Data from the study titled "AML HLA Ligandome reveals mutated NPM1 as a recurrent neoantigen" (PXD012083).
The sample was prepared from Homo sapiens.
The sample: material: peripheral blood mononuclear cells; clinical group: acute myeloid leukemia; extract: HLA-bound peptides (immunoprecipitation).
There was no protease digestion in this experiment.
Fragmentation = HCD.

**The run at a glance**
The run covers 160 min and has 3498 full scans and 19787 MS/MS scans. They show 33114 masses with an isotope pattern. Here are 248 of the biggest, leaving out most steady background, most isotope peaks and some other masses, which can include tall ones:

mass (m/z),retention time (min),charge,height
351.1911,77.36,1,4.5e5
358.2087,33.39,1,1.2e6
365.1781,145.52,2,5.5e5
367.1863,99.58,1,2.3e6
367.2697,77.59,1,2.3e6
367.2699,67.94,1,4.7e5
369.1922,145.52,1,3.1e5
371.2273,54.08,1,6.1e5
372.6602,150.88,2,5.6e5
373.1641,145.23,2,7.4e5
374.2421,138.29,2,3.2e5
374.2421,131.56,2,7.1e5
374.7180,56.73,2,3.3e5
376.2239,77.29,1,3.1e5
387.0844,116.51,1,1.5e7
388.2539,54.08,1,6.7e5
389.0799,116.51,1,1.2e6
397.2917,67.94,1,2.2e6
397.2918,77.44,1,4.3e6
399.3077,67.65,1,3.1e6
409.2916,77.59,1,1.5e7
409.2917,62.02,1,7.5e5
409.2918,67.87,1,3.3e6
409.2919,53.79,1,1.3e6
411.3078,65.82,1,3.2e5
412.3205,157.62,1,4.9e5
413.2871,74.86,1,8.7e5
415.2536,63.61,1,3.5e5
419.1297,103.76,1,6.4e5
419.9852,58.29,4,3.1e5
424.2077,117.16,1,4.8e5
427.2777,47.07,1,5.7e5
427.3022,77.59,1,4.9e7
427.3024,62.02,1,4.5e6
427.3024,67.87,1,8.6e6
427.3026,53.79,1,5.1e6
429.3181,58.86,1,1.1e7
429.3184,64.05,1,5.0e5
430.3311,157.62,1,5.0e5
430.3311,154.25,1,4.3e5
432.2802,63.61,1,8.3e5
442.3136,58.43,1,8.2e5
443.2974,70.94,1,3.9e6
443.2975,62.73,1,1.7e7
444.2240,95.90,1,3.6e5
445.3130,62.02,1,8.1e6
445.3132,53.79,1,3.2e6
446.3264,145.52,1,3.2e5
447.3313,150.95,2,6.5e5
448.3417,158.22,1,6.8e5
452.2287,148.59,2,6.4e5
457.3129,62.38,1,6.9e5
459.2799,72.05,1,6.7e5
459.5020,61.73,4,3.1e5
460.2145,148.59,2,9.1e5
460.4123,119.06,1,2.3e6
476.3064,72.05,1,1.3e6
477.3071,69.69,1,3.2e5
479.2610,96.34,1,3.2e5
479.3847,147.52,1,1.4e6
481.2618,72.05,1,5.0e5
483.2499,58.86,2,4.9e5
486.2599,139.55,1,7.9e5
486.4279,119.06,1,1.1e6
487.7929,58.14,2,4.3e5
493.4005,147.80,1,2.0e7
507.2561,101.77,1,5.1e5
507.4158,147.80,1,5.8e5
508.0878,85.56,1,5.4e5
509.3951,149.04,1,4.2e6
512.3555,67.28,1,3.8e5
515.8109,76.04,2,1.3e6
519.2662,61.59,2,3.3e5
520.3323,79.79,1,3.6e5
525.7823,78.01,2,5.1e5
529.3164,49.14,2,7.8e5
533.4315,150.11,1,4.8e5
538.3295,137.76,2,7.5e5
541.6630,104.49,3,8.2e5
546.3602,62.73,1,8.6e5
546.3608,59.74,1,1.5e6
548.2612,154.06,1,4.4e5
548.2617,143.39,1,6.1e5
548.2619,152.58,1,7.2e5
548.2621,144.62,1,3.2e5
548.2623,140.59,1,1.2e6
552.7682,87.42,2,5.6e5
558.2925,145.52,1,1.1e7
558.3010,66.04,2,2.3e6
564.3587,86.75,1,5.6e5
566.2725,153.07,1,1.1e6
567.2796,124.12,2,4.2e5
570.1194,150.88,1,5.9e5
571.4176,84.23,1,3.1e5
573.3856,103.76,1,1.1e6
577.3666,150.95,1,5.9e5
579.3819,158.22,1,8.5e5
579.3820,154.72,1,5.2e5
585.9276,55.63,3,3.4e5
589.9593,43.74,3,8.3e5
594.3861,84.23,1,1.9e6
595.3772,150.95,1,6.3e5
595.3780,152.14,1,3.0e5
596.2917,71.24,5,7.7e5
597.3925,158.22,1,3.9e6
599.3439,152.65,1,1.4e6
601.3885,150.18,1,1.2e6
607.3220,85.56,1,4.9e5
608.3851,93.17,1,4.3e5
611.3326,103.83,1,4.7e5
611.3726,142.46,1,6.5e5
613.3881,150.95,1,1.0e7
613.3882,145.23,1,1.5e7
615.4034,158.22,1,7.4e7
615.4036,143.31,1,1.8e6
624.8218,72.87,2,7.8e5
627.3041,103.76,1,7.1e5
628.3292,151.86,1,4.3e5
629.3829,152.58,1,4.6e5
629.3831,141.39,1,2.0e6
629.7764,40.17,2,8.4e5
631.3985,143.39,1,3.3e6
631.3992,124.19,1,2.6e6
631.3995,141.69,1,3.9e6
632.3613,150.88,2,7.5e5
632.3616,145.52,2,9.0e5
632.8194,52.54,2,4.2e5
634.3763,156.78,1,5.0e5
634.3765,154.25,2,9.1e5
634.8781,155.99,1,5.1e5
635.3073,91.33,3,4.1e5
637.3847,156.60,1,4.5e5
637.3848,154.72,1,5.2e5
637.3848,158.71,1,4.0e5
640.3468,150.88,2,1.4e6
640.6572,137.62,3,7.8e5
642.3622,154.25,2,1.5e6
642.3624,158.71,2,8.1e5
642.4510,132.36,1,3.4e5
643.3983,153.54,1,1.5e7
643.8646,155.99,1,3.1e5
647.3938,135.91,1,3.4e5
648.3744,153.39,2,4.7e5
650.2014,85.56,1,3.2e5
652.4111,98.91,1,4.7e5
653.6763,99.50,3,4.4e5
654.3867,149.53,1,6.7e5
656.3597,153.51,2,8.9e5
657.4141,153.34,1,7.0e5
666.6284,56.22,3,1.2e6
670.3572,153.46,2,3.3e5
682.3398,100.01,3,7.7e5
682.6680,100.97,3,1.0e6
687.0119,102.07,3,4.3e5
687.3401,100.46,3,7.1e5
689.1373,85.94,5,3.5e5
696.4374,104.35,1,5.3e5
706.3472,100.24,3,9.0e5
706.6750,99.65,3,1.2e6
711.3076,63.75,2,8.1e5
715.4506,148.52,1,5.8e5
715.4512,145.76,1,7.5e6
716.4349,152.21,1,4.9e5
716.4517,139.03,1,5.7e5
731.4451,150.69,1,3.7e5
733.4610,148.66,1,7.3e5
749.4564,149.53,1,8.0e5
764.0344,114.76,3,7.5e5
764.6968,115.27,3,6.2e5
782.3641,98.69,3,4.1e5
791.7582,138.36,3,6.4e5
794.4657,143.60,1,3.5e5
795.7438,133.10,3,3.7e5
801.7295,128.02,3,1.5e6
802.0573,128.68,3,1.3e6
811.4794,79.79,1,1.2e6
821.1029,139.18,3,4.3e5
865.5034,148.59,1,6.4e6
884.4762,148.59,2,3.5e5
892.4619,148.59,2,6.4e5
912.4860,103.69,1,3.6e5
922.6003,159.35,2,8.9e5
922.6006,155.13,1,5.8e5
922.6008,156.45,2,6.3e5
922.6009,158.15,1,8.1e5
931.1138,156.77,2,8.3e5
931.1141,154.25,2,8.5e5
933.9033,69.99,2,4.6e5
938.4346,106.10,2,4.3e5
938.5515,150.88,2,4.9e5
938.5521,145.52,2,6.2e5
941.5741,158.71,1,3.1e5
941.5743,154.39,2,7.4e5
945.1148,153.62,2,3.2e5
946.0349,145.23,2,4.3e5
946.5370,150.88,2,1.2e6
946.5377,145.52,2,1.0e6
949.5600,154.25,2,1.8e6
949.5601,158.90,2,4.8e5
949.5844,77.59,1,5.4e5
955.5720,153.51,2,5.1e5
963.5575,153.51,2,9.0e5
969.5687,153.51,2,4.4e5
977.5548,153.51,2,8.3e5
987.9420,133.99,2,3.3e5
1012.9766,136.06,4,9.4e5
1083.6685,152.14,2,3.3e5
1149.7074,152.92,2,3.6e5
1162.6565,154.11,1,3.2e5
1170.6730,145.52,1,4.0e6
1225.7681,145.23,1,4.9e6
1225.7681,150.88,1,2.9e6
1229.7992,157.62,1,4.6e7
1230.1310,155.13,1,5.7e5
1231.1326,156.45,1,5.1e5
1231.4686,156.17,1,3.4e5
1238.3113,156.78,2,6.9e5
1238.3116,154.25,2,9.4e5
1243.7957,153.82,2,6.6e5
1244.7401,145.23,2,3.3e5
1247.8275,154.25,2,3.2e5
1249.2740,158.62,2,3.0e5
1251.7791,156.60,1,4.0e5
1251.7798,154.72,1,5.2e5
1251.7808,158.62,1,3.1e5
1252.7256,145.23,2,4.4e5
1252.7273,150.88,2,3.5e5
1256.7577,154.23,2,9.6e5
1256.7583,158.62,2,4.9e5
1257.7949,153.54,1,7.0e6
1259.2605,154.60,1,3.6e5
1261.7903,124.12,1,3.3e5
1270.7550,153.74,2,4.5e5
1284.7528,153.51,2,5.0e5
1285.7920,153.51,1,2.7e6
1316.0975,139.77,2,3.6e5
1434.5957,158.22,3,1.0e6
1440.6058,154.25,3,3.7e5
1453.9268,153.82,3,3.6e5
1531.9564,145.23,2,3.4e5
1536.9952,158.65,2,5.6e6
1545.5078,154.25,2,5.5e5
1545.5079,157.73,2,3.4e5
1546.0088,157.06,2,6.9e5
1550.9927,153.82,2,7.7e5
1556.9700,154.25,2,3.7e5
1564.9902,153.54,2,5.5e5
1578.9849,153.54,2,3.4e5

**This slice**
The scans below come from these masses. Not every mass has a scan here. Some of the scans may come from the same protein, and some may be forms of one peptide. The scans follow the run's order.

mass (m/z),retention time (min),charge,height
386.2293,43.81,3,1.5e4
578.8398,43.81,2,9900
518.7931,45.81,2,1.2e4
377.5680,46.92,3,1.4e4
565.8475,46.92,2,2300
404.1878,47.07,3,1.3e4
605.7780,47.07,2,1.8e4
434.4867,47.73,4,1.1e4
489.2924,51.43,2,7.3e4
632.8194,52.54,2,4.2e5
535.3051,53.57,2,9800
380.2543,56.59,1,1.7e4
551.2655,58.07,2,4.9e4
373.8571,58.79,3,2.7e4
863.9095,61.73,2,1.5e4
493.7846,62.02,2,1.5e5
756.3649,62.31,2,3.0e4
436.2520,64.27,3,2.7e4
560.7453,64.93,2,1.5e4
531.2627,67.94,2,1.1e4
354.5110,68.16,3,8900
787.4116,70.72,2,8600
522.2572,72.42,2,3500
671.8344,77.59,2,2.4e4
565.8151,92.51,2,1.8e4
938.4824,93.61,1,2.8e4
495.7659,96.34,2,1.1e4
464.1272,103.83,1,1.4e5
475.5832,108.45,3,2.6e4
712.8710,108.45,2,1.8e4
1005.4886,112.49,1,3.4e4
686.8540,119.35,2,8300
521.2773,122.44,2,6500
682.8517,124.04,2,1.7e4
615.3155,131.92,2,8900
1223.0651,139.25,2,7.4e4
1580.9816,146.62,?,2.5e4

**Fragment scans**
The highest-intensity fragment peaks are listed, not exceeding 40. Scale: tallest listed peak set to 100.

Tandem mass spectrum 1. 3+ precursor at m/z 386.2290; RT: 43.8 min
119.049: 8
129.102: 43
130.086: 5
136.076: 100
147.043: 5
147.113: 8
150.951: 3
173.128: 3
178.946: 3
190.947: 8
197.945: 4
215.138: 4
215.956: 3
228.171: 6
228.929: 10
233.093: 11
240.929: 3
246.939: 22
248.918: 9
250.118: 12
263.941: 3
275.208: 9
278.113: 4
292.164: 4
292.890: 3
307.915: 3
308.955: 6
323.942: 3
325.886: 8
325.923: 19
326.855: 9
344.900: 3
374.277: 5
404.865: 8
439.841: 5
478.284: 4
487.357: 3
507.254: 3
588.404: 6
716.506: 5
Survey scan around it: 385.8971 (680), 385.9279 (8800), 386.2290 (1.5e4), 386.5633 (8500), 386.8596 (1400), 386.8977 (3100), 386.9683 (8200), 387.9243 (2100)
Best match: YNYKTIVKK
Confidence in the match: 99%
Not ruled out: -
From: Zinc finger protein 770 (ZNF770, Q6IQ21)
Ions assigned: 136.076 (immonium Y), 129.102 (y1-H2O), 250.118 (a2), 275.208 (y2), 147.113 (y1), 588.404 (y5), 228.171 (internal-VK), 716.506 (y6), 374.277 (y3), 130.086 (y1-NH3), 278.113 (b2), 215.138 (internal-TI), 292.164 (internal-YK), 507.254 (internal-NYKT), 487.357 (y4)

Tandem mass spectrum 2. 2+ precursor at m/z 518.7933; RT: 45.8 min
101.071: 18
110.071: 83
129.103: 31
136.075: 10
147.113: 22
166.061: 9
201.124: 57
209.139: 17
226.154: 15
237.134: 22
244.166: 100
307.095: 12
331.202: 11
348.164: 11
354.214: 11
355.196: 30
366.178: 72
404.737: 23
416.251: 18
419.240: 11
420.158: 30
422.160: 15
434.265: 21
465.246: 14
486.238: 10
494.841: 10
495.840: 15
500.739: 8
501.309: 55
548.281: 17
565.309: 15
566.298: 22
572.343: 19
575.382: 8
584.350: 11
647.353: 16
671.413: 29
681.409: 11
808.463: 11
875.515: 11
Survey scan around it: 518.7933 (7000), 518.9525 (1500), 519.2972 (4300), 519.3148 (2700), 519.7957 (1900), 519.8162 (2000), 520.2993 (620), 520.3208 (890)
Best match: DIHVTVQPK
Confidence in the match: 99%
Not ruled out: -
From: Acyl-coenzyme A diphosphatase NUDT19 (NUDT19, A8MXV4)
Ions assigned: 244.166 (y2), 110.071 (immonium H), 366.178 (b3), 201.124 (a2), 129.103 (y1-H2O), 355.196 (y3-NH3), 671.413 (y6), 404.737 (y7 2+), 566.298 (b5), 237.134 (internal-HV), 147.113 (y1), 572.343 (y5), 101.071 (immonium Q), 209.139 (internal-HV-CO), 548.281 (b5-H2O), 647.353 (b6-H2O), 226.154 (y2-H2O), 465.246 (b4), 354.214 (y3-H2O), 348.164 (b3-H2O), 808.463 (y7)

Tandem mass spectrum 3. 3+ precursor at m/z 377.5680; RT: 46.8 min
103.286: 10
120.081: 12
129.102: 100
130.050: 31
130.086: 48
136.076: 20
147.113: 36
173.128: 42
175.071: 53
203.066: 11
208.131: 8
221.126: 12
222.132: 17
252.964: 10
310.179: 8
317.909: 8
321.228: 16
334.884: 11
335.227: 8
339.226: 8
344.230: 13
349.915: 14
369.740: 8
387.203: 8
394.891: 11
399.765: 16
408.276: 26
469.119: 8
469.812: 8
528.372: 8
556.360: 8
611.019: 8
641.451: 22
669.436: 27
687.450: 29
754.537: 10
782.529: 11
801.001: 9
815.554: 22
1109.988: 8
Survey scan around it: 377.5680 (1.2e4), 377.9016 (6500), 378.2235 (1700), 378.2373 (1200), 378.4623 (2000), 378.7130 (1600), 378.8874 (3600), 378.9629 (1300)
Best match: DSLKIRGTLK
Confidence in the match: 90%
Not ruled out: -
From: Oxysterol-binding protein-related protein 5 (OSBPL5, Q9H0X9)
Ions assigned: 129.102 (y1-H2O), 175.071 (a2), 130.086 (y1-NH3), 147.113 (y1), 687.450 (y6), 669.436 (y6-H2O), 408.276 (y7 2+), 815.554 (y7), 399.765 (y7-NH3 2+), 344.230 (y6 2+), 203.066 (b2), 556.360 (y5-H2O), 339.226 (y9 3+), 335.227 (y6-H2O 2+)

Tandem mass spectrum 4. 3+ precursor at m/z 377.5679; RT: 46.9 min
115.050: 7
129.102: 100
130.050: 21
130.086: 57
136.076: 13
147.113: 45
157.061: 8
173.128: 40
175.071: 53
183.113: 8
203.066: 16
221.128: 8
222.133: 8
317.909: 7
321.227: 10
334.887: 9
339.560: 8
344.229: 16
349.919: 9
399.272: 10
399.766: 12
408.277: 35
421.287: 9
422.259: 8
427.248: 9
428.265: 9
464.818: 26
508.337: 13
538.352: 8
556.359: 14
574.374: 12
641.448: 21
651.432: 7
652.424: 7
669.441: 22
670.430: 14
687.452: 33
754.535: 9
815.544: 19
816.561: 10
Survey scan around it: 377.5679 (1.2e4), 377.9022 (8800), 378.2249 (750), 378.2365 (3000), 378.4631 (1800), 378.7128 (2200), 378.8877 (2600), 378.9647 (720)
The same precursor as scan 3 and at about the same time. The peaks in common include scan 3's b2, y1, y6, y6 2+, y7 and y7 2+.
Best match: DSLKIRGTLK
Confidence in the match: 99%
Not ruled out: -
From: Oxysterol-binding protein-related protein 5 (OSBPL5, Q9H0X9)
Ions assigned: 129.102 (y1-H2O), 130.086 (y1-NH3), 175.071 (a2), 147.113 (y1), 408.277 (y7 2+), 687.452 (y6), 464.818 (y8 2+), 669.441 (y6-H2O), 815.544 (y7), 344.229 (y6 2+), 203.066 (b2), 670.430 (y6-NH3), 556.359 (y5-H2O), 508.337 (y9 2+), 399.766 (y7-NH3 2+), 399.272 (y7-H2O 2+), 428.265 (internal-IRGT), 427.248 (b8-H2O 2+)

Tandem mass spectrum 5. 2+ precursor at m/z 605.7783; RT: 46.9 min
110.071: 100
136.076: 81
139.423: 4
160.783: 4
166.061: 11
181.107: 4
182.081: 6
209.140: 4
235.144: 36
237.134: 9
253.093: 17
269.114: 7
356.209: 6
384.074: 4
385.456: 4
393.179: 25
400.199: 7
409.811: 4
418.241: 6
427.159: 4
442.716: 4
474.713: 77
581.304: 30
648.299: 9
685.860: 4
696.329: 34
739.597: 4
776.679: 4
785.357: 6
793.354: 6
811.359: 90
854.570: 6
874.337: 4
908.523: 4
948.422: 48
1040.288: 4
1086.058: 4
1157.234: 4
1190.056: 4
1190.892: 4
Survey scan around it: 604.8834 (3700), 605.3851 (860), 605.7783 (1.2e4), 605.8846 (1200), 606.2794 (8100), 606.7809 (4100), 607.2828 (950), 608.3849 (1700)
Best match: YVHDDGRVSY
Confidence in the match: 99%
Not ruled out: -
From: Glia maturation factor gamma (GMFG, O60234)
Ions assigned: 110.071 (immonium H), 811.359 (y7), 136.076 (immonium Y), 474.713 (y8 2+), 948.422 (y8), 235.144 (a2), 696.329 (y6), 581.304 (y5), 253.093 (internal-HD), 237.134 (internal-VH), 400.199 (b3), 269.114 (y2), 793.354 (y7-H2O), 182.081 (y1), 209.140 (internal-VH-CO)

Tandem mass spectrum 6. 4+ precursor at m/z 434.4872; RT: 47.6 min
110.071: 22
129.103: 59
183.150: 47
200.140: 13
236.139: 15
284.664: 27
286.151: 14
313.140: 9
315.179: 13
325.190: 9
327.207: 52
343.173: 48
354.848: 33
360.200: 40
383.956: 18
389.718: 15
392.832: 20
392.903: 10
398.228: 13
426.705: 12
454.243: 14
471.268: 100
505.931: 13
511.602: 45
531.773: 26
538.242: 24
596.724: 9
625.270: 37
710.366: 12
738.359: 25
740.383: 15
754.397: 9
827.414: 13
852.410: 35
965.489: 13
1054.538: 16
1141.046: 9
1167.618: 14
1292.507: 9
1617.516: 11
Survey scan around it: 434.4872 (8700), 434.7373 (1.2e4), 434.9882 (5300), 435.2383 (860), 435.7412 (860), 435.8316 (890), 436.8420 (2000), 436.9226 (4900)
Best match: REGKPINLSHREDLA
Confidence in the match: 99%
Not ruled out: -
From: Transcription factor ETV6 (ETV6, P41212)
Ions assigned: 471.268 (b4), 343.173 (b3), 511.602 (b13 3+), 284.664 (b5 2+), 110.071 (immonium H), 1054.538 (y9), 389.718 (b7-NH3 2+), 236.139 (b4 2+), 1167.618 (y10), 286.151 (b2), 454.243 (b4-NH3), 315.179 (a3), 398.228 (b7 2+), 325.190 (internal-PIN)

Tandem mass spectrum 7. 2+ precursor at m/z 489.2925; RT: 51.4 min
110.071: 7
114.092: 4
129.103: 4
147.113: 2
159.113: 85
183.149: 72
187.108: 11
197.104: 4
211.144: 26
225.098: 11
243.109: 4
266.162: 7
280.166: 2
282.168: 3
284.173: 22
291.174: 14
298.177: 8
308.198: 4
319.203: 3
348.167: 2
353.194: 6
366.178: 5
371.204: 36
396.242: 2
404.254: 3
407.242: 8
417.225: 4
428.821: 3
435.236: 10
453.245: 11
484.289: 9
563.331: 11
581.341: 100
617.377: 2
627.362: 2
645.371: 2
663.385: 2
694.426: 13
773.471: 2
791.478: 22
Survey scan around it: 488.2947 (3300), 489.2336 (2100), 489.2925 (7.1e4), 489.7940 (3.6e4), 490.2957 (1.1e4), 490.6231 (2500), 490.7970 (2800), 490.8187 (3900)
Best match: SVPLPISHK
Confidence in the match: 99%
Not ruled out: -
From: Ubiquitin carboxyl-terminal hydrolase 11 (USP11, P51784)
Ions assigned: 581.341 (y5), 159.113 (a2), 183.149 (internal-PL-CO), 371.204 (y3), 211.144 (internal-PL), 791.478 (y7), 284.173 (y2), 291.174 (y5 2+), 225.098 (internal-SH), 187.108 (b2), 563.331 (y5-H2O), 435.236 (internal-PISH), 484.289 (y4), 298.177 (internal-PIS), 110.071 (immonium H), 266.162 (y2-H2O), 353.194 (y3-H2O), 308.198 (internal-PLP), 129.103 (y1-H2O), 197.104 (internal-SH-CO), 282.168 (y5-H2O 2+), 396.242 (y7 2+), 147.113 (y1), 645.371 (internal-PLPISH), 773.471 (y7-H2O), 280.166 (internal-PIS-H2O)

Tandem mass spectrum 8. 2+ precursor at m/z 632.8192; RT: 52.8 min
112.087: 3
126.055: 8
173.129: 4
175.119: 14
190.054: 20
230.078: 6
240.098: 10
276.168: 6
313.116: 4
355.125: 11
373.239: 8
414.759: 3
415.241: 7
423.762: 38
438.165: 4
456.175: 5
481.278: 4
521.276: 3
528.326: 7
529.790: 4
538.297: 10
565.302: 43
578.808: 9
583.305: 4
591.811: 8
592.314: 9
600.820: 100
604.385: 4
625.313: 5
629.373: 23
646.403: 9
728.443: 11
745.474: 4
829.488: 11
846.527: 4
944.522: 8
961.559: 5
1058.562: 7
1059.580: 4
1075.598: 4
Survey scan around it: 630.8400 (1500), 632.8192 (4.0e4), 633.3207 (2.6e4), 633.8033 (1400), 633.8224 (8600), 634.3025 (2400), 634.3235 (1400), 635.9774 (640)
Best match: [+42.0106]-M[+15.9949]NDTVTIRTR
Confidence in the match: 99%
Not ruled out: -
From: Small ribosomal subunit protein eS24 (RPS24, P62847)
Ions assigned: 600.820 (precursor-CH4SO 2+), 423.762 (y7 2+), 629.373 (y5-NH3), 190.054 (b1), 175.119 (y1), 355.125 (b3-CH4SO), 829.488 (y7-NH3), 728.443 (y6-NH3), 240.098 (b2-CH4SO), 538.297 (y9 2+), 646.403 (y5), 373.239 (y6 2+), 944.522 (y8-NH3), 528.326 (y4-NH3), 415.241 (y3-NH3), 1058.562 (y9-NH3), 276.168 (y2), 230.078 (internal-ND), 961.559 (y8), 456.175 (b4-CH4SO), 745.474 (y6), 1075.598 (y9), 529.790 (y9-NH3 2+), 846.527 (y7), 481.278 (y8 2+), 414.759 (y7-H2O 2+), 112.087 (immonium R-NH3)

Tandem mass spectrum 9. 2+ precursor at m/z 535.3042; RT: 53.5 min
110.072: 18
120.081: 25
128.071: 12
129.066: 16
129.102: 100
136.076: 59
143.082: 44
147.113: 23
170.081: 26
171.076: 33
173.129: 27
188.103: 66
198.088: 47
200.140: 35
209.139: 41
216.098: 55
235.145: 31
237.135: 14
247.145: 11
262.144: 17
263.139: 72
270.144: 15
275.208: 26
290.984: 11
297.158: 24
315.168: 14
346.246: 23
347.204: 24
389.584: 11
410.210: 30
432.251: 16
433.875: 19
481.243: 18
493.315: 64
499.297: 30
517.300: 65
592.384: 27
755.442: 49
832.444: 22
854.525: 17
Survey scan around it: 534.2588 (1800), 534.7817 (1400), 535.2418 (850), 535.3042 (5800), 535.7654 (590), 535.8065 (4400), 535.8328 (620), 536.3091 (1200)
Best match: NTVYVFAKK
Confidence in the match: 99%
Not ruled out: -
From: DNA-directed RNA polymerase II subunit RPB2 (POLR2B, P30876)
Ions assigned: 129.102 (y1-H2O), 263.139 (internal-VY), 188.103 (a2), 493.315 (y4), 136.076 (immonium Y), 216.098 (b2), 755.442 (y6), 198.088 (b2-H2O), 200.140 (internal-AK), 235.145 (internal-VY-CO), 410.210 (internal-YVF), 592.384 (y5), 275.208 (y2), 120.081 (immonium F), 297.158 (b3-H2O), 346.246 (y3), 147.113 (y1), 481.243 (internal-YVFA), 854.525 (y7), 315.168 (b3), 247.145 (internal-VF)

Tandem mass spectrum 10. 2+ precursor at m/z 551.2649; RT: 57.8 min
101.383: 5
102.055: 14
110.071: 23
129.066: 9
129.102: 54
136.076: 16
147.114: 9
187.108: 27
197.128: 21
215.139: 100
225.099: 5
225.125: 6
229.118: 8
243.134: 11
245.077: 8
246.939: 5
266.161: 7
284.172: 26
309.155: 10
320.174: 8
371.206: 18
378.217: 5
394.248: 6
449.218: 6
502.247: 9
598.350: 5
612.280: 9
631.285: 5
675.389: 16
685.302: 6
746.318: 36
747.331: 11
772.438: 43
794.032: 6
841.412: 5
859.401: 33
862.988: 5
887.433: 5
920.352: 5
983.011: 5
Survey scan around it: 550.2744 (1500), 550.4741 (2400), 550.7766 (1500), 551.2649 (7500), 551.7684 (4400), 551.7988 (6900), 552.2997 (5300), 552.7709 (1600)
Best match: EILDEMSHK
Confidence in the match: 99%
Not ruled out: -
From: Dihydroxyacetone phosphate acyltransferase (GNPAT, O15228)
Ions assigned: 215.139 (a2), 129.102 (y1-H2O), 746.318 (y6), 859.401 (y7), 284.172 (y2), 110.071 (immonium H), 371.206 (y3), 102.055 (a1), 243.134 (b2), 147.114 (y1), 502.247 (y4), 229.118 (internal-LD), 245.077 (internal-DE), 266.161 (y2-H2O), 225.125 (b2-H2O), 225.099 (internal-SH), 631.285 (y5)

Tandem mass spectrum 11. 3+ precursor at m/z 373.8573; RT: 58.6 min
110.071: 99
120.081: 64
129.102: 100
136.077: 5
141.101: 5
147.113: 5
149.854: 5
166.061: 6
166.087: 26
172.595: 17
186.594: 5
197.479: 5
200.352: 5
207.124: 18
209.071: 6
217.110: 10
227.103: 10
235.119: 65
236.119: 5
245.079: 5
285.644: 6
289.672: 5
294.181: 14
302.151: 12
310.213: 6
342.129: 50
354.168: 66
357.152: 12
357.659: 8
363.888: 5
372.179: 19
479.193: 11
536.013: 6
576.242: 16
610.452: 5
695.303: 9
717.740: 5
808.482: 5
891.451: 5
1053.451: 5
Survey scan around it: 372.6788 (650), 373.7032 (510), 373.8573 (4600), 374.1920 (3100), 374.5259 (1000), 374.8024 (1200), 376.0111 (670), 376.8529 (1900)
Best match: HPHPEDIKF
Confidence in the match: 99%
Not ruled out: -
From: Caspase recruitment domain-containing protein 8 (CARD8, Q9Y2G2)
Ions assigned: 110.071 (immonium H), 354.168 (b3-H2O), 235.119 (b2), 120.081 (immonium F), 342.129 (internal-PED), 166.087 (y1), 372.179 (b3), 207.124 (a2), 576.242 (internal-PHPED), 294.181 (y2), 357.152 (b6 2+), 217.110 (b2-H2O), 227.103 (internal-PE), 245.079 (internal-ED), 186.594 (b3 2+)

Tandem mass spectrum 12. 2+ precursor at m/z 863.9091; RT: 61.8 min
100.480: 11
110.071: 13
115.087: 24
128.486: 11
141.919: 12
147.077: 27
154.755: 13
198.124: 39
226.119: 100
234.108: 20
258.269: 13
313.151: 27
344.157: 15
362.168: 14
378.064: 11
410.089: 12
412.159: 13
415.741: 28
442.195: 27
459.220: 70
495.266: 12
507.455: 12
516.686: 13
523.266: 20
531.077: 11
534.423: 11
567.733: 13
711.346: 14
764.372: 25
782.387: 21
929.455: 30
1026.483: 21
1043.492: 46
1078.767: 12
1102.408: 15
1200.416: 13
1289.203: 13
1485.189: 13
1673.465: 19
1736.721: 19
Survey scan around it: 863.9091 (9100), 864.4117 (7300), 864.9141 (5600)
Best match: ASLNHSTAFNPQPQSQ
Confidence in the match: 99%
Not ruled out: -
From: Runt-related transcription factor 1 (RUNX1, Q01196)
Ions assigned: 226.119 (internal-PQ), 459.220 (y4), 1043.492 (b10), 198.124 (internal-PQ-CO), 929.455 (b9), 147.077 (y1), 442.195 (y4-NH3), 313.151 (internal-PQS), 764.372 (b8-H2O), 782.387 (b8), 1026.483 (b10-NH3), 523.266 (b5), 234.108 (y2), 344.157 (y3-H2O), 362.168 (y3), 711.346 (b7), 110.071 (immonium H)

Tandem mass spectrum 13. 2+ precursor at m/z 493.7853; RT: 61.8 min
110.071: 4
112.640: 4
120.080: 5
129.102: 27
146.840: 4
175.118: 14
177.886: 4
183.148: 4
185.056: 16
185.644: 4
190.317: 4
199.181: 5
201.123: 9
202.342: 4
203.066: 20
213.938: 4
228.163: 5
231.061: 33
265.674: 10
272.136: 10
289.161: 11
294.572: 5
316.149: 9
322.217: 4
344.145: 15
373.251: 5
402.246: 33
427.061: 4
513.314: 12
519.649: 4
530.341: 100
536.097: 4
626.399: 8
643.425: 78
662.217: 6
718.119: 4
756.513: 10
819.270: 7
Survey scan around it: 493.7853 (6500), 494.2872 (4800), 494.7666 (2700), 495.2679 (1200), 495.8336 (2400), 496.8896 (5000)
Best match: DDIIKLNR
Confidence in the match: 99%
Not ruled out: -
From: THO complex subunit 4 (ALYREF, Q86V81) (or a close relative)
Ions assigned: 530.341 (y4), 643.425 (y5), 402.246 (y3), 231.061 (b2), 203.066 (a2), 344.145 (b3), 175.118 (y1), 513.314 (y4-NH3), 289.161 (y2), 272.136 (y2-NH3), 756.513 (y6), 265.674 (y4 2+), 316.149 (a3), 626.399 (y5-NH3), 322.217 (y5 2+)

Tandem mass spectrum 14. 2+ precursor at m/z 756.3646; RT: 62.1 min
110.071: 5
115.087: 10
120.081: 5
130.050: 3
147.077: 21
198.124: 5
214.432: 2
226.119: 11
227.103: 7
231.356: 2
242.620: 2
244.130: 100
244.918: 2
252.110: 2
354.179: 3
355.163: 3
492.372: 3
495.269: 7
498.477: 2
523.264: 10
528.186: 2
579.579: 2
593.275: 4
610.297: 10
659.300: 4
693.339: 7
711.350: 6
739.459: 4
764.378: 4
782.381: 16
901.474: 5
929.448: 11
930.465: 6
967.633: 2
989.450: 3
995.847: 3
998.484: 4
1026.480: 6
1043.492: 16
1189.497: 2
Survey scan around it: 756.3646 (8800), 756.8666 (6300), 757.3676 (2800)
Compared with scan 12, this peptide measures about 215.09 Da lighter. Shared peaks include that scan's b5, b7, b8, b9, b10 and y1. Shifted by that mass: scan 12's y4 to 244.130 (y2 here).
Best match: ASLNHSTAFNPQPQ
Confidence in the match: 99%
Not ruled out: -
From: Runt-related transcription factor 1 (RUNX1, Q01196)
Ions assigned: 244.130 (y2), 147.077 (y1), 782.381 (b8), 1043.492 (b10), 929.448 (b9), 226.119 (y2-H2O), 523.264 (b5), 610.297 (b6), 495.269 (a5), 693.339 (b7-H2O), 227.103 (y2-NH3), 711.350 (b7), 110.071 (immonium H), 120.081 (immonium F), 593.275 (b6-NH3), 354.179 (y3-H2O), 130.050 (y1-NH3), 355.163 (y3-NH3), 252.110 (internal-NH)

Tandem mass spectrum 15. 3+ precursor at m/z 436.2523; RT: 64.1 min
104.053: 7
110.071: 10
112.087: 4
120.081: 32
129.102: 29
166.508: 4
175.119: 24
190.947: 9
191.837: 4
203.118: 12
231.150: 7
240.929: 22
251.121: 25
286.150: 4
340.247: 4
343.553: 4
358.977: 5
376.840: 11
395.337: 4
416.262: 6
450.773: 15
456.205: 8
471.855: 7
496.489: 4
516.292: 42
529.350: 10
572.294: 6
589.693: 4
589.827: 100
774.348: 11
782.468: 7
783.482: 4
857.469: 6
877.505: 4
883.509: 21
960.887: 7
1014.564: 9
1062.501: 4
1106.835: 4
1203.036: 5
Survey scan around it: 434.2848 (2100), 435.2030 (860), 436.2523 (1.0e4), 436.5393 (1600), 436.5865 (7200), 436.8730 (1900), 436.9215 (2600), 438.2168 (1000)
Best match: KFMTNRLLQR
Confidence in the match: 99%
Not ruled out: -
From: Small ribosomal subunit protein eS24 (RPS24, P62847)
Ions assigned: 589.827 (y9 2+), 516.292 (y8 2+), 120.081 (immonium F), 175.119 (y1), 883.509 (y7-NH3), 450.773 (y7 2+), 529.350 (y4), 782.468 (y6-NH3), 104.053 (immonium M), 416.262 (y3), 286.150 (y2-NH3), 112.087 (immonium R-NH3)

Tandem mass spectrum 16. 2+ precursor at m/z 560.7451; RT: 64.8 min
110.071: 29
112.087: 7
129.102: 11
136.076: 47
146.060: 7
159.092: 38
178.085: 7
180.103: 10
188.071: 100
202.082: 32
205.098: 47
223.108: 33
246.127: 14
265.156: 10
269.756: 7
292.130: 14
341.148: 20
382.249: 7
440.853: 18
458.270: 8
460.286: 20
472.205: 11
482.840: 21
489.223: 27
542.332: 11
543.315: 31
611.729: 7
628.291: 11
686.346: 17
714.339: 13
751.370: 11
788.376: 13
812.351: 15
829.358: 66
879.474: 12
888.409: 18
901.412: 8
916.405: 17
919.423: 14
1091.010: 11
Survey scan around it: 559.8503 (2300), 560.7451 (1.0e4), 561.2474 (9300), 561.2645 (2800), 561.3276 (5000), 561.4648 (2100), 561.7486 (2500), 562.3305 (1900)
Best match: SNMRPQDSW
Confidence in the match: 99%
Not ruled out: -
From: 5'-3' exoribonuclease 2 (XRN2, Q9H0D6)
Ions assigned: 829.358 (b7), 205.098 (y1), 159.092 (immonium W), 202.082 (b2), 489.223 (b4), 341.148 (internal-PQD), 686.346 (a6), 916.405 (b8), 812.351 (b7-NH3), 292.130 (y2), 919.423 (y7), 788.376 (y6), 714.339 (b6), 472.205 (b4-NH3), 901.412 (y7-H2O), 112.087 (immonium R-NH3)

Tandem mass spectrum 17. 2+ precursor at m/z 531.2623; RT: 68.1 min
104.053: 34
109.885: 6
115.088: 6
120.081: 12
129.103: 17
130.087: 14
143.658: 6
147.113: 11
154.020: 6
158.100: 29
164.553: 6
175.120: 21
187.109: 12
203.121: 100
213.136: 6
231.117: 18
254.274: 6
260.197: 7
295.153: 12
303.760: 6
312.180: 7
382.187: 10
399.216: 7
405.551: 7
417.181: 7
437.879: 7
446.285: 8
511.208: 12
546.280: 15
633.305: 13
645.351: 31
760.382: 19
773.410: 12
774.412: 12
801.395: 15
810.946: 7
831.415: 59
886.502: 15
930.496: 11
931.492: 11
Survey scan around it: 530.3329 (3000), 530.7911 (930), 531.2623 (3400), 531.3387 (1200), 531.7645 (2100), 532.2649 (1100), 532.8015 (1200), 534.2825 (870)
Best match: MVADVFSHR
Confidence in the match: 99%
Not ruled out: -
From: Ubiquitin carboxyl-terminal hydrolase 11 (USP11, P51784)
Ions assigned: 203.121 (a2), 831.415 (y7), 104.053 (immonium M), 645.351 (y5), 175.120 (y1), 760.382 (y6), 231.117 (b2), 546.280 (y4), 120.081 (immonium F), 295.153 (y2-NH3), 931.492 (y8 13C), 930.496 (y8), 382.187 (y3-NH3), 312.180 (y2), 417.181 (b4), 399.216 (y3)

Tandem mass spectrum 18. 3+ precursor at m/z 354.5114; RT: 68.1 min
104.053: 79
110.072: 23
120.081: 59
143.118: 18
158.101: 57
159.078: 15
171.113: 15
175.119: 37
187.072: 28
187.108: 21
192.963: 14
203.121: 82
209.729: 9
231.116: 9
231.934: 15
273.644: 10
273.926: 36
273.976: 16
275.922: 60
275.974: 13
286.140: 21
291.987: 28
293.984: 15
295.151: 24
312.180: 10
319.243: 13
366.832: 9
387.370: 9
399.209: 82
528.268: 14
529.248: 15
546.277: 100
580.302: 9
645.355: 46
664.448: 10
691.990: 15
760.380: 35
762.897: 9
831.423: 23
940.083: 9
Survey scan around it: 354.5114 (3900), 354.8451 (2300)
The same neutral mass as scan 17, at another charge and at about the same time. Shared peaks include that scan's b2, y1, y2, y3, y4, y5, y6 and y7.
Best match: MVADVFSHR
Confidence in the match: 99%
Not ruled out: -
From: Ubiquitin carboxyl-terminal hydrolase 11 (USP11, P51784)
Ions assigned: 546.277 (y4), 399.209 (y3), 203.121 (a2), 104.053 (immonium M), 120.081 (immonium F), 645.355 (y5), 175.119 (y1), 760.380 (y6), 187.072 (internal-AD), 295.151 (y2-NH3), 831.423 (y7), 110.072 (immonium H), 286.140 (internal-VAD), 143.118 (internal-VA-CO), 159.078 (internal-AD-CO), 171.113 (internal-VA), 529.248 (y4-NH3), 528.268 (y4-H2O), 312.180 (y2), 273.644 (y4 2+), 231.116 (b2)

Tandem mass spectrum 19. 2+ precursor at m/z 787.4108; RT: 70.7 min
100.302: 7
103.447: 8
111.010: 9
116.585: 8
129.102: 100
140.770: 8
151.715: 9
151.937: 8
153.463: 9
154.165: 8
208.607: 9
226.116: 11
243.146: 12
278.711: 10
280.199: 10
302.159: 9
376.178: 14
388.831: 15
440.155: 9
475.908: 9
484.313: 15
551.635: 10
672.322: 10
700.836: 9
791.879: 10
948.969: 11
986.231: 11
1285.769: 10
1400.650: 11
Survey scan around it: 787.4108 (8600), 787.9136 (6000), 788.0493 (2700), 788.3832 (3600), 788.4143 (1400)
Best match: no confident match

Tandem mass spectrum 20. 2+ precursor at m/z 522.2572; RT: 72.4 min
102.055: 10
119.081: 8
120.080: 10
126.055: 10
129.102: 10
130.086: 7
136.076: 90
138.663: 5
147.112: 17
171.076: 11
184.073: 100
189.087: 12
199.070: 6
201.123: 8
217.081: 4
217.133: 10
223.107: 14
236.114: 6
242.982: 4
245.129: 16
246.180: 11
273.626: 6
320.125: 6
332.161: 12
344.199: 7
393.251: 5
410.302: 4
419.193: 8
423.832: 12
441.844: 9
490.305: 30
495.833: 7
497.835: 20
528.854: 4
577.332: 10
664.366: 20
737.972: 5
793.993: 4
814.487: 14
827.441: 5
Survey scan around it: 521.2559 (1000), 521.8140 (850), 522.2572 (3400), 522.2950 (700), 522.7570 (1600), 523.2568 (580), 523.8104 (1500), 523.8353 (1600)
Best match: ESYSSPFVK
Confidence in the match: 99%
Not ruled out: -
From: Sterile alpha motif domain-containing protein 9 (SAMD9, Q5K651)
Ions assigned: 136.076 (immonium Y), 490.305 (y4), 664.366 (y6), 147.112 (y1), 245.129 (internal-PF), 332.161 (internal-SPF), 189.087 (a2), 246.180 (y2), 129.102 (y1-H2O), 577.332 (y5), 217.133 (internal-PF-CO), 102.055 (a1), 120.080 (immonium F), 419.193 (internal-SSPF), 130.086 (y1-NH3), 344.199 (internal-PFV), 199.070 (b2-H2O), 393.251 (y3), 827.441 (y7), 217.081 (b2)

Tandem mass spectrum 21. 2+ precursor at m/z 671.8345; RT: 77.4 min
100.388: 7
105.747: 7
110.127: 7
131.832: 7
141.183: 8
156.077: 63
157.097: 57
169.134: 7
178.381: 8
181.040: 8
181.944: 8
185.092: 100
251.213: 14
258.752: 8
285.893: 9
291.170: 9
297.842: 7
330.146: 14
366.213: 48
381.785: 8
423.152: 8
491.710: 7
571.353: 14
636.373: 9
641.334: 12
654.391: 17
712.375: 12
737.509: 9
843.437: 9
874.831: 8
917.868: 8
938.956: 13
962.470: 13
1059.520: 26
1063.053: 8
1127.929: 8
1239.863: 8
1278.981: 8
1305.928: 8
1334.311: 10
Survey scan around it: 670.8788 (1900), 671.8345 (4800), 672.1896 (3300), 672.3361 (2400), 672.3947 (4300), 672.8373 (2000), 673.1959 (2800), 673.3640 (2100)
Best match: SPVPSYASSTPLH
Confidence in the match: 99%
Not ruled out: -
From: Transcription factor ETV6 (ETV6, P41212)
Ions assigned: 185.092 (b2), 156.077 (y1), 157.097 (a2), 366.213 (y3), 1059.520 (y10), 962.470 (y9), 641.334 (y6), 712.375 (y7)

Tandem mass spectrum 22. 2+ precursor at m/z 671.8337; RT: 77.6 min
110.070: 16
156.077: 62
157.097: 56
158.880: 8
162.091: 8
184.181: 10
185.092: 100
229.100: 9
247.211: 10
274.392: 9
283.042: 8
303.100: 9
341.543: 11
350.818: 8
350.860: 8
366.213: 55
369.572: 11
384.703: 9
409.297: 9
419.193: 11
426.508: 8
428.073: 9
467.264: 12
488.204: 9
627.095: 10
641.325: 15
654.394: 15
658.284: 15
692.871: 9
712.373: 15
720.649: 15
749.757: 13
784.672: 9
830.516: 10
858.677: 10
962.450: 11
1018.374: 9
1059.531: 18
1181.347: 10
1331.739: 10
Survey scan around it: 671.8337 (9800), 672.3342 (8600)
Same precursor as scan 21 and at about the same time. The peaks in common include scan 21's b2, y1, y3, y6, y7, y9 and y10.
Best match: SPVPSYASSTPLH
Confidence in the match: 99%
Not ruled out: -
From: Transcription factor ETV6 (ETV6, P41212)
Ions assigned: 185.092 (b2), 156.077 (y1), 157.097 (a2), 366.213 (y3), 1059.531 (y10), 110.070 (immonium H), 641.325 (y6), 712.373 (y7), 467.264 (y4), 962.450 (y9), 419.193 (internal-PSYA)

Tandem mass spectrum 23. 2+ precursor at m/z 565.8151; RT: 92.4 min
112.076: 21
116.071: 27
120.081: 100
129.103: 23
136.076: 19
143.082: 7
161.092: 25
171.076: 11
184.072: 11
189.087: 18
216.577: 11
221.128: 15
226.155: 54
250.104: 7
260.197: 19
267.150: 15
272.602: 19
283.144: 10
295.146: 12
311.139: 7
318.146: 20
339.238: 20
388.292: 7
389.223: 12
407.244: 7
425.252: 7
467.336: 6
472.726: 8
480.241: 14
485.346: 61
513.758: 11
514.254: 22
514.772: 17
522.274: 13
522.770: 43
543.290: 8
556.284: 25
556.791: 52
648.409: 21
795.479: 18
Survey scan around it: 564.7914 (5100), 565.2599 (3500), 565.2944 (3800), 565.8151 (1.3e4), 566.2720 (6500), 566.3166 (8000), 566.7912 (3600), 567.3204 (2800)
Best match: STFFYPKLK
Confidence in the match: 99%
Not ruled out: -
From: Sentrin-specific protease 2 (SENP2, Q9HC62)
Ions assigned: 120.081 (immonium F), 485.346 (y4), 161.092 (a2), 129.103 (y1-H2O), 648.409 (y5), 318.146 (b3-H2O), 339.238 (internal-PKL), 136.076 (immonium Y), 260.197 (y2), 189.087 (b2), 795.479 (y6), 171.076 (b2-H2O), 388.292 (y3), 467.336 (y4-H2O)

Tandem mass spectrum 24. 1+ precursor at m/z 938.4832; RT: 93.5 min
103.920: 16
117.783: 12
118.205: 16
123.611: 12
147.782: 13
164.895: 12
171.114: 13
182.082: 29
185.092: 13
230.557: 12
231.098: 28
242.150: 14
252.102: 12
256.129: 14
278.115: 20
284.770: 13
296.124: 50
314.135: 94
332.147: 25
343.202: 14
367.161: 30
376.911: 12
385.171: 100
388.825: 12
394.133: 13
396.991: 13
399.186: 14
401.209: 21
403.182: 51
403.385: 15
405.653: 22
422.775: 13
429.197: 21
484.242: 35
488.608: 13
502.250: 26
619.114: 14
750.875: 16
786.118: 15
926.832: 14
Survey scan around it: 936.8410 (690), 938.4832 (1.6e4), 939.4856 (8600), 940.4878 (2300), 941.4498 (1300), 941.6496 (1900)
Best match: ETTAVALAY
Confidence in the match: 99%
Not ruled out: -
From: Heat shock 70 kDa protein 4L (HSPA4L, O95757) (or a close relative)
Ions assigned: 385.171 (b4-H2O), 403.182 (b4), 484.242 (b5-H2O), 182.082 (y1), 231.098 (b2), 502.250 (b5), 332.147 (b3), 242.150 (internal-AVA)

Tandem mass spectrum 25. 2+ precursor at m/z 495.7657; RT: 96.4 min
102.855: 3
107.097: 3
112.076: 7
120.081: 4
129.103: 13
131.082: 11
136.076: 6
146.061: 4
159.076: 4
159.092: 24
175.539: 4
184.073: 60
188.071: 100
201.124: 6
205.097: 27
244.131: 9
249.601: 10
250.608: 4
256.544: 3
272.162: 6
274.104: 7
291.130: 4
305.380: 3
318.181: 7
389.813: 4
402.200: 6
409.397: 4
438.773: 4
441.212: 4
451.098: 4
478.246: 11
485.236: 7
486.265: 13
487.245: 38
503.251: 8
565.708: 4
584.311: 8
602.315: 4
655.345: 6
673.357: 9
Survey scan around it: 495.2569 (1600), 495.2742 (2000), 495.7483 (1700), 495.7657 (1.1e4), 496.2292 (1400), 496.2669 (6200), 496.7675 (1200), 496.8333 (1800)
Best match: SADKTVALW
Confidence in the match: 99%
Not ruled out: -
From: Histone-binding protein RBBP4 (RBBP4, Q09028) (or a close relative)
Ions assigned: 487.245 (precursor-NH3 2+), 205.097 (y1), 159.092 (immonium W), 131.082 (a2), 673.357 (b7), 584.311 (b6-H2O), 503.251 (b5), 485.236 (b5-H2O), 318.181 (y2), 274.104 (b3), 272.162 (internal-TVA), 402.200 (b4), 655.345 (b7-H2O), 602.315 (b6), 159.076 (b2)

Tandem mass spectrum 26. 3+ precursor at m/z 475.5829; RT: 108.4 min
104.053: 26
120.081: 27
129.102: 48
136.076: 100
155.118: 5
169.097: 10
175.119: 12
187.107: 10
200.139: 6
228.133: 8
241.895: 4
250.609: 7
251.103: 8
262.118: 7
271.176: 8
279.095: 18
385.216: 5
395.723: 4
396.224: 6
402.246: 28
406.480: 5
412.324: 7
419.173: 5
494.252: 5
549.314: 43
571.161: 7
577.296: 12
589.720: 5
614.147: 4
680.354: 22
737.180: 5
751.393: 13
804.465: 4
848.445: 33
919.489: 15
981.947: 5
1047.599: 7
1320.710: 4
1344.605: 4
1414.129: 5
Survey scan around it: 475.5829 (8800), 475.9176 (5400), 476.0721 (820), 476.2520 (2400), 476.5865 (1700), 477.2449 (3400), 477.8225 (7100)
Best match: YDVKAPAMFNIR
Confidence in the match: 99%
Not ruled out: -
From: Small ribosomal subunit protein eS1 (RPS3A, P61247)
Ions assigned: 136.076 (immonium Y), 549.314 (y4), 848.445 (y7), 402.246 (y3), 120.081 (immonium F), 104.053 (immonium M), 680.354 (y5), 279.095 (b2), 919.489 (y8), 751.393 (y6), 577.296 (b5), 175.119 (y1), 169.097 (internal-AP), 251.103 (a2), 228.133 (internal-NI), 271.176 (y2-NH3), 262.118 (internal-FN), 200.139 (internal-KA), 385.216 (y3-NH3)

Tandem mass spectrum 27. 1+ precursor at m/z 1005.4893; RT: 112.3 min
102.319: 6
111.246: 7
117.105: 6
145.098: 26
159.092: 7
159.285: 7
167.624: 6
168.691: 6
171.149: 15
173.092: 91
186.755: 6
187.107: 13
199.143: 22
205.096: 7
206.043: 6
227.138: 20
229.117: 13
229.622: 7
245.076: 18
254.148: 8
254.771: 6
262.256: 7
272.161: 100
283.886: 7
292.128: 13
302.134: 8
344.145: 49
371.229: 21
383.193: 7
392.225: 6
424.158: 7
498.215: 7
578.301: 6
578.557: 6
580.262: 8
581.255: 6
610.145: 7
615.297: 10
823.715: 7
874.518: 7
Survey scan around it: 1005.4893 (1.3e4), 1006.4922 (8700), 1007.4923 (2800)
Best match: TAVVEDVSW
Confidence in the match: 99%
Not ruled out: -
From: Histone-binding protein RBBP4 (RBBP4, Q09028)
Ions assigned: 272.161 (b3), 173.092 (b2), 344.145 (internal-VED), 145.098 (a2), 199.143 (internal-VV), 371.229 (b4), 245.076 (internal-ED), 171.149 (internal-VV-CO), 292.128 (y2), 187.107 (internal-VS), 229.117 (internal-VE), 615.297 (b6), 302.134 (internal-DVS), 159.092 (immonium W), 205.096 (y1)

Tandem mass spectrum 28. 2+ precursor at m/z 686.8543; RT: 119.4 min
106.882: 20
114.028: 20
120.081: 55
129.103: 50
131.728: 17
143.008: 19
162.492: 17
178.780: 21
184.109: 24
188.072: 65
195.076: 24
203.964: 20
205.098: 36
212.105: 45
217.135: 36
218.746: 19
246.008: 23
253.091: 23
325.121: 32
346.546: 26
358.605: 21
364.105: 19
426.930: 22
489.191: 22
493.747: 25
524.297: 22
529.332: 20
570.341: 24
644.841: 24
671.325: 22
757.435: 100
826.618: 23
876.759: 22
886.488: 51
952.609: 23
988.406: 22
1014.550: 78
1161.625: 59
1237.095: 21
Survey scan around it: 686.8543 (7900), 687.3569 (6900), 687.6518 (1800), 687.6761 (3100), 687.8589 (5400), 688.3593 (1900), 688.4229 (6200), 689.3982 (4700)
Best match: NPFQEPRTVVW
Confidence in the match: 98%
Not ruled out: -
From: AP-5 complex subunit sigma-1 (AP5S1, Q9NUS5)
Ions assigned: 757.435 (y6), 1014.550 (y8), 1161.625 (y9), 120.081 (immonium F), 886.488 (y7), 212.105 (b2), 205.098 (y1), 184.109 (a2), 195.076 (b2-NH3)

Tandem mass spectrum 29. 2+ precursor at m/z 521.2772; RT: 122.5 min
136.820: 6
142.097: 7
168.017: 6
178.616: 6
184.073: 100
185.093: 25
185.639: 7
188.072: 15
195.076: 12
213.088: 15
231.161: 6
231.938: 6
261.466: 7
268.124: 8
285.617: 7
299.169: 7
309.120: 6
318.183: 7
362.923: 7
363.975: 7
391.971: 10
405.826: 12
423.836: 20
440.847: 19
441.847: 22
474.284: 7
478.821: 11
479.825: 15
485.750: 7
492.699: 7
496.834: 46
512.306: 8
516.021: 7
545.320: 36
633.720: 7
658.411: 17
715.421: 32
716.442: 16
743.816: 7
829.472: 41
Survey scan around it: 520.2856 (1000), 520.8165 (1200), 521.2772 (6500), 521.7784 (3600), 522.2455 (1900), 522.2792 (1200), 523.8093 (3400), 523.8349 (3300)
Best match: DPNGLARLW
Confidence in the match: 99%
Not ruled out: -
From: Transcription factor ETV6 (ETV6, P41212) (or a close relative)
Ions assigned: 829.472 (y7), 545.320 (y4), 185.093 (a2), 658.411 (y5), 213.088 (b2), 195.076 (b2-H2O), 318.183 (y2), 474.284 (y3), 309.120 (b3-H2O)

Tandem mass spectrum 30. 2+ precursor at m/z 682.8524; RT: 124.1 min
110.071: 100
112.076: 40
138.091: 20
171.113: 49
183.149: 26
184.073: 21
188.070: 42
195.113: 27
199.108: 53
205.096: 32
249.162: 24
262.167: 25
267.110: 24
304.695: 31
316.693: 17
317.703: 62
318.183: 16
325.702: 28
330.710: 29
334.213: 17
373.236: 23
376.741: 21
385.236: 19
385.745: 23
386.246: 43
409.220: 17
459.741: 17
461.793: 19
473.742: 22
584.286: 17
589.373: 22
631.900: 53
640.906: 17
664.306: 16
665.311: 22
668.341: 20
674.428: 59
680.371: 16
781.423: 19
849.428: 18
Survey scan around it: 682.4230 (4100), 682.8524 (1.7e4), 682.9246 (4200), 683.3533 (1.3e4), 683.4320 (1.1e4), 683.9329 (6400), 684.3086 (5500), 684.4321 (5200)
Best match: TPLQNNLHELW
Confidence in the match: 99%
Not ruled out: -
From: SWI/SNF-related matrix-associated actin-dependent regulator of chromatin subfamily A member 5 (SMARCA5, O60264) (or a close relative)
Ions assigned: 110.071 (immonium H), 199.108 (b2), 171.113 (a2), 205.096 (y1), 668.341 (b6), 781.423 (b7), 584.286 (y4), 459.741 (b8 2+), 318.183 (y2), 680.371 (internal-PLQNNL)

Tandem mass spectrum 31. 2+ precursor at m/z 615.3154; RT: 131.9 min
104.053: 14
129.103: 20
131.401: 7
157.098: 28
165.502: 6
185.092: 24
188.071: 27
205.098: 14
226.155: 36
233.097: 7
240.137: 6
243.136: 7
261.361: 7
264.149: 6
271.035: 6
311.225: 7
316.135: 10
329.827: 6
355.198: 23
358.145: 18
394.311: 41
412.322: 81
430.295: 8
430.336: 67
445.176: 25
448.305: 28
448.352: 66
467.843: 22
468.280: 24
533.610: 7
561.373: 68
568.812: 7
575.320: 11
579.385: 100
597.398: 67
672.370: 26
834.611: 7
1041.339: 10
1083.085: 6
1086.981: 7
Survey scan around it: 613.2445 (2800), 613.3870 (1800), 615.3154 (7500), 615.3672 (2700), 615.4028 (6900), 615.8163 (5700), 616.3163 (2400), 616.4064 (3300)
Best match: SPMEIPKELW
Confidence in the match: 99%
Not ruled out: -
From: Type II inositol 1,4,5-trisphosphate 5-phosphatase (INPP5B, P32019)
Ions assigned: 157.098 (a2), 672.370 (y5), 445.176 (b4), 185.092 (b2), 205.098 (y1), 104.053 (immonium M), 575.320 (y4), 316.135 (b3)

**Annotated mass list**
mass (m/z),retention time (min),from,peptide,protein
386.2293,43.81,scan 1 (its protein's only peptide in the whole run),YNYKTIVKK,ZNF770 (rests on one peptide)
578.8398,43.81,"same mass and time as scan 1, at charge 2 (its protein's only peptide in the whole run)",YNYKTIVKK,ZNF770 (rests on one peptide)
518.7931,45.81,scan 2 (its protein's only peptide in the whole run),DIHVTVQPK,NUDT19 (rests on one peptide)
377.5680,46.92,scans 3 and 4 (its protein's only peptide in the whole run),DSLKIRGTLK,OSBPL5 (rests on one peptide)
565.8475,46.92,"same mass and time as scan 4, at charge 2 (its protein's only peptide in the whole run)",DSLKIRGTLK,OSBPL5 (rests on one peptide)
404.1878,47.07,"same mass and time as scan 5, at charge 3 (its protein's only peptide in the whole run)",YVHDDGRVSY,GMFG (rests on one peptide)
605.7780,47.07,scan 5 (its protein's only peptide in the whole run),YVHDDGRVSY,GMFG (rests on one peptide)
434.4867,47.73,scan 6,REGKPINLSHREDLA,ETV6
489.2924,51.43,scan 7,SVPLPISHK,USP11
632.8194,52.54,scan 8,[+42.0106]-M[+15.9949]NDTVTIRTR,RPS24
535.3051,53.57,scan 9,NTVYVFAKK,POLR2B
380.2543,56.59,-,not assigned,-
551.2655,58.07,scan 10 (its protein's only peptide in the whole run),EILDEMSHK,GNPAT (rests on one peptide)
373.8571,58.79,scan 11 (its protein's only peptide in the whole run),HPHPEDIKF,CARD8 (rests on one peptide)
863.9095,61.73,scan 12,ASLNHSTAFNPQPQSQ,RUNX1
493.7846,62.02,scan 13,DDIIKLNR,ALYREF (or a close relative)
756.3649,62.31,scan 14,ASLNHSTAFNPQPQ,RUNX1
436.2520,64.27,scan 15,KFMTNRLLQR,RPS24
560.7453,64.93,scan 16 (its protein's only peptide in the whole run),SNMRPQDSW,XRN2 (rests on one peptide)
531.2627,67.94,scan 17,MVADVFSHR,USP11
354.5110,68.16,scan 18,MVADVFSHR,USP11
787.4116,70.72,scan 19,not assigned,-
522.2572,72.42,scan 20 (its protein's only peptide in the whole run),ESYSSPFVK,SAMD9 (rests on one peptide)
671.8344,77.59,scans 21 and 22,SPVPSYASSTPLH,ETV6
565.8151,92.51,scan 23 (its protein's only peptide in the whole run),STFFYPKLK,SENP2 (rests on one peptide)
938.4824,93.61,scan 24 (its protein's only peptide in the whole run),ETTAVALAY,HSPA4L (or a close relative) (rests on one peptide)
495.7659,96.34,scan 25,SADKTVALW,RBBP4 (or a close relative)
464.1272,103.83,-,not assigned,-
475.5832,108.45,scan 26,YDVKAPAMFNIR,RPS3A
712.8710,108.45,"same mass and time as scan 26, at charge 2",YDVKAPAMFNIR,RPS3A
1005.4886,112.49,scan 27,TAVVEDVSW,RBBP4
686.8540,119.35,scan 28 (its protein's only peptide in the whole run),NPFQEPRTVVW,AP5S1 (rests on one peptide)
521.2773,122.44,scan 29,DPNGLARLW,ETV6 (or a close relative)
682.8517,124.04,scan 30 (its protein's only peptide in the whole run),TPLQNNLHELW,SMARCA5 (or a close relative) (rests on one peptide)
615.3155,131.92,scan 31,SPMEIPKELW,INPP5B
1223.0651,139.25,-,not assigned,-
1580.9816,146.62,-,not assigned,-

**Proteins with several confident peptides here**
- Scans 6, 21, 22 and 29: 3 peptides of Transcription factor ETV6 (ETV6, P41212). These scans cover residues 22-34, 299-313 and 372-380 of its 452 residues. 1 of the peptides could also come from a close relative.
- Scans 7, 17 and 18: 2 peptides of Ubiquitin carboxyl-terminal hydrolase 11 (USP11, P51784). These scans cover residues 485-493 and 541-549 of its 963 residues.
- Scans 8 and 15: 2 peptides of Small ribosomal subunit protein eS24 (RPS24, P62847). These scans cover residues 1-20 of its 133 residues.
- Scans 12 and 14: 2 peptides of Runt-related transcription factor 1 (RUNX1, Q01196). These scans cover residues 224-239 of its 453 residues.
- Scans 25 and 27: 2 peptides of Histone-binding protein RBBP4 (RBBP4, Q09028). These scans cover residues 227-235 and 293-301 of its 425 residues. 1 of the peptides could also come from a close relative.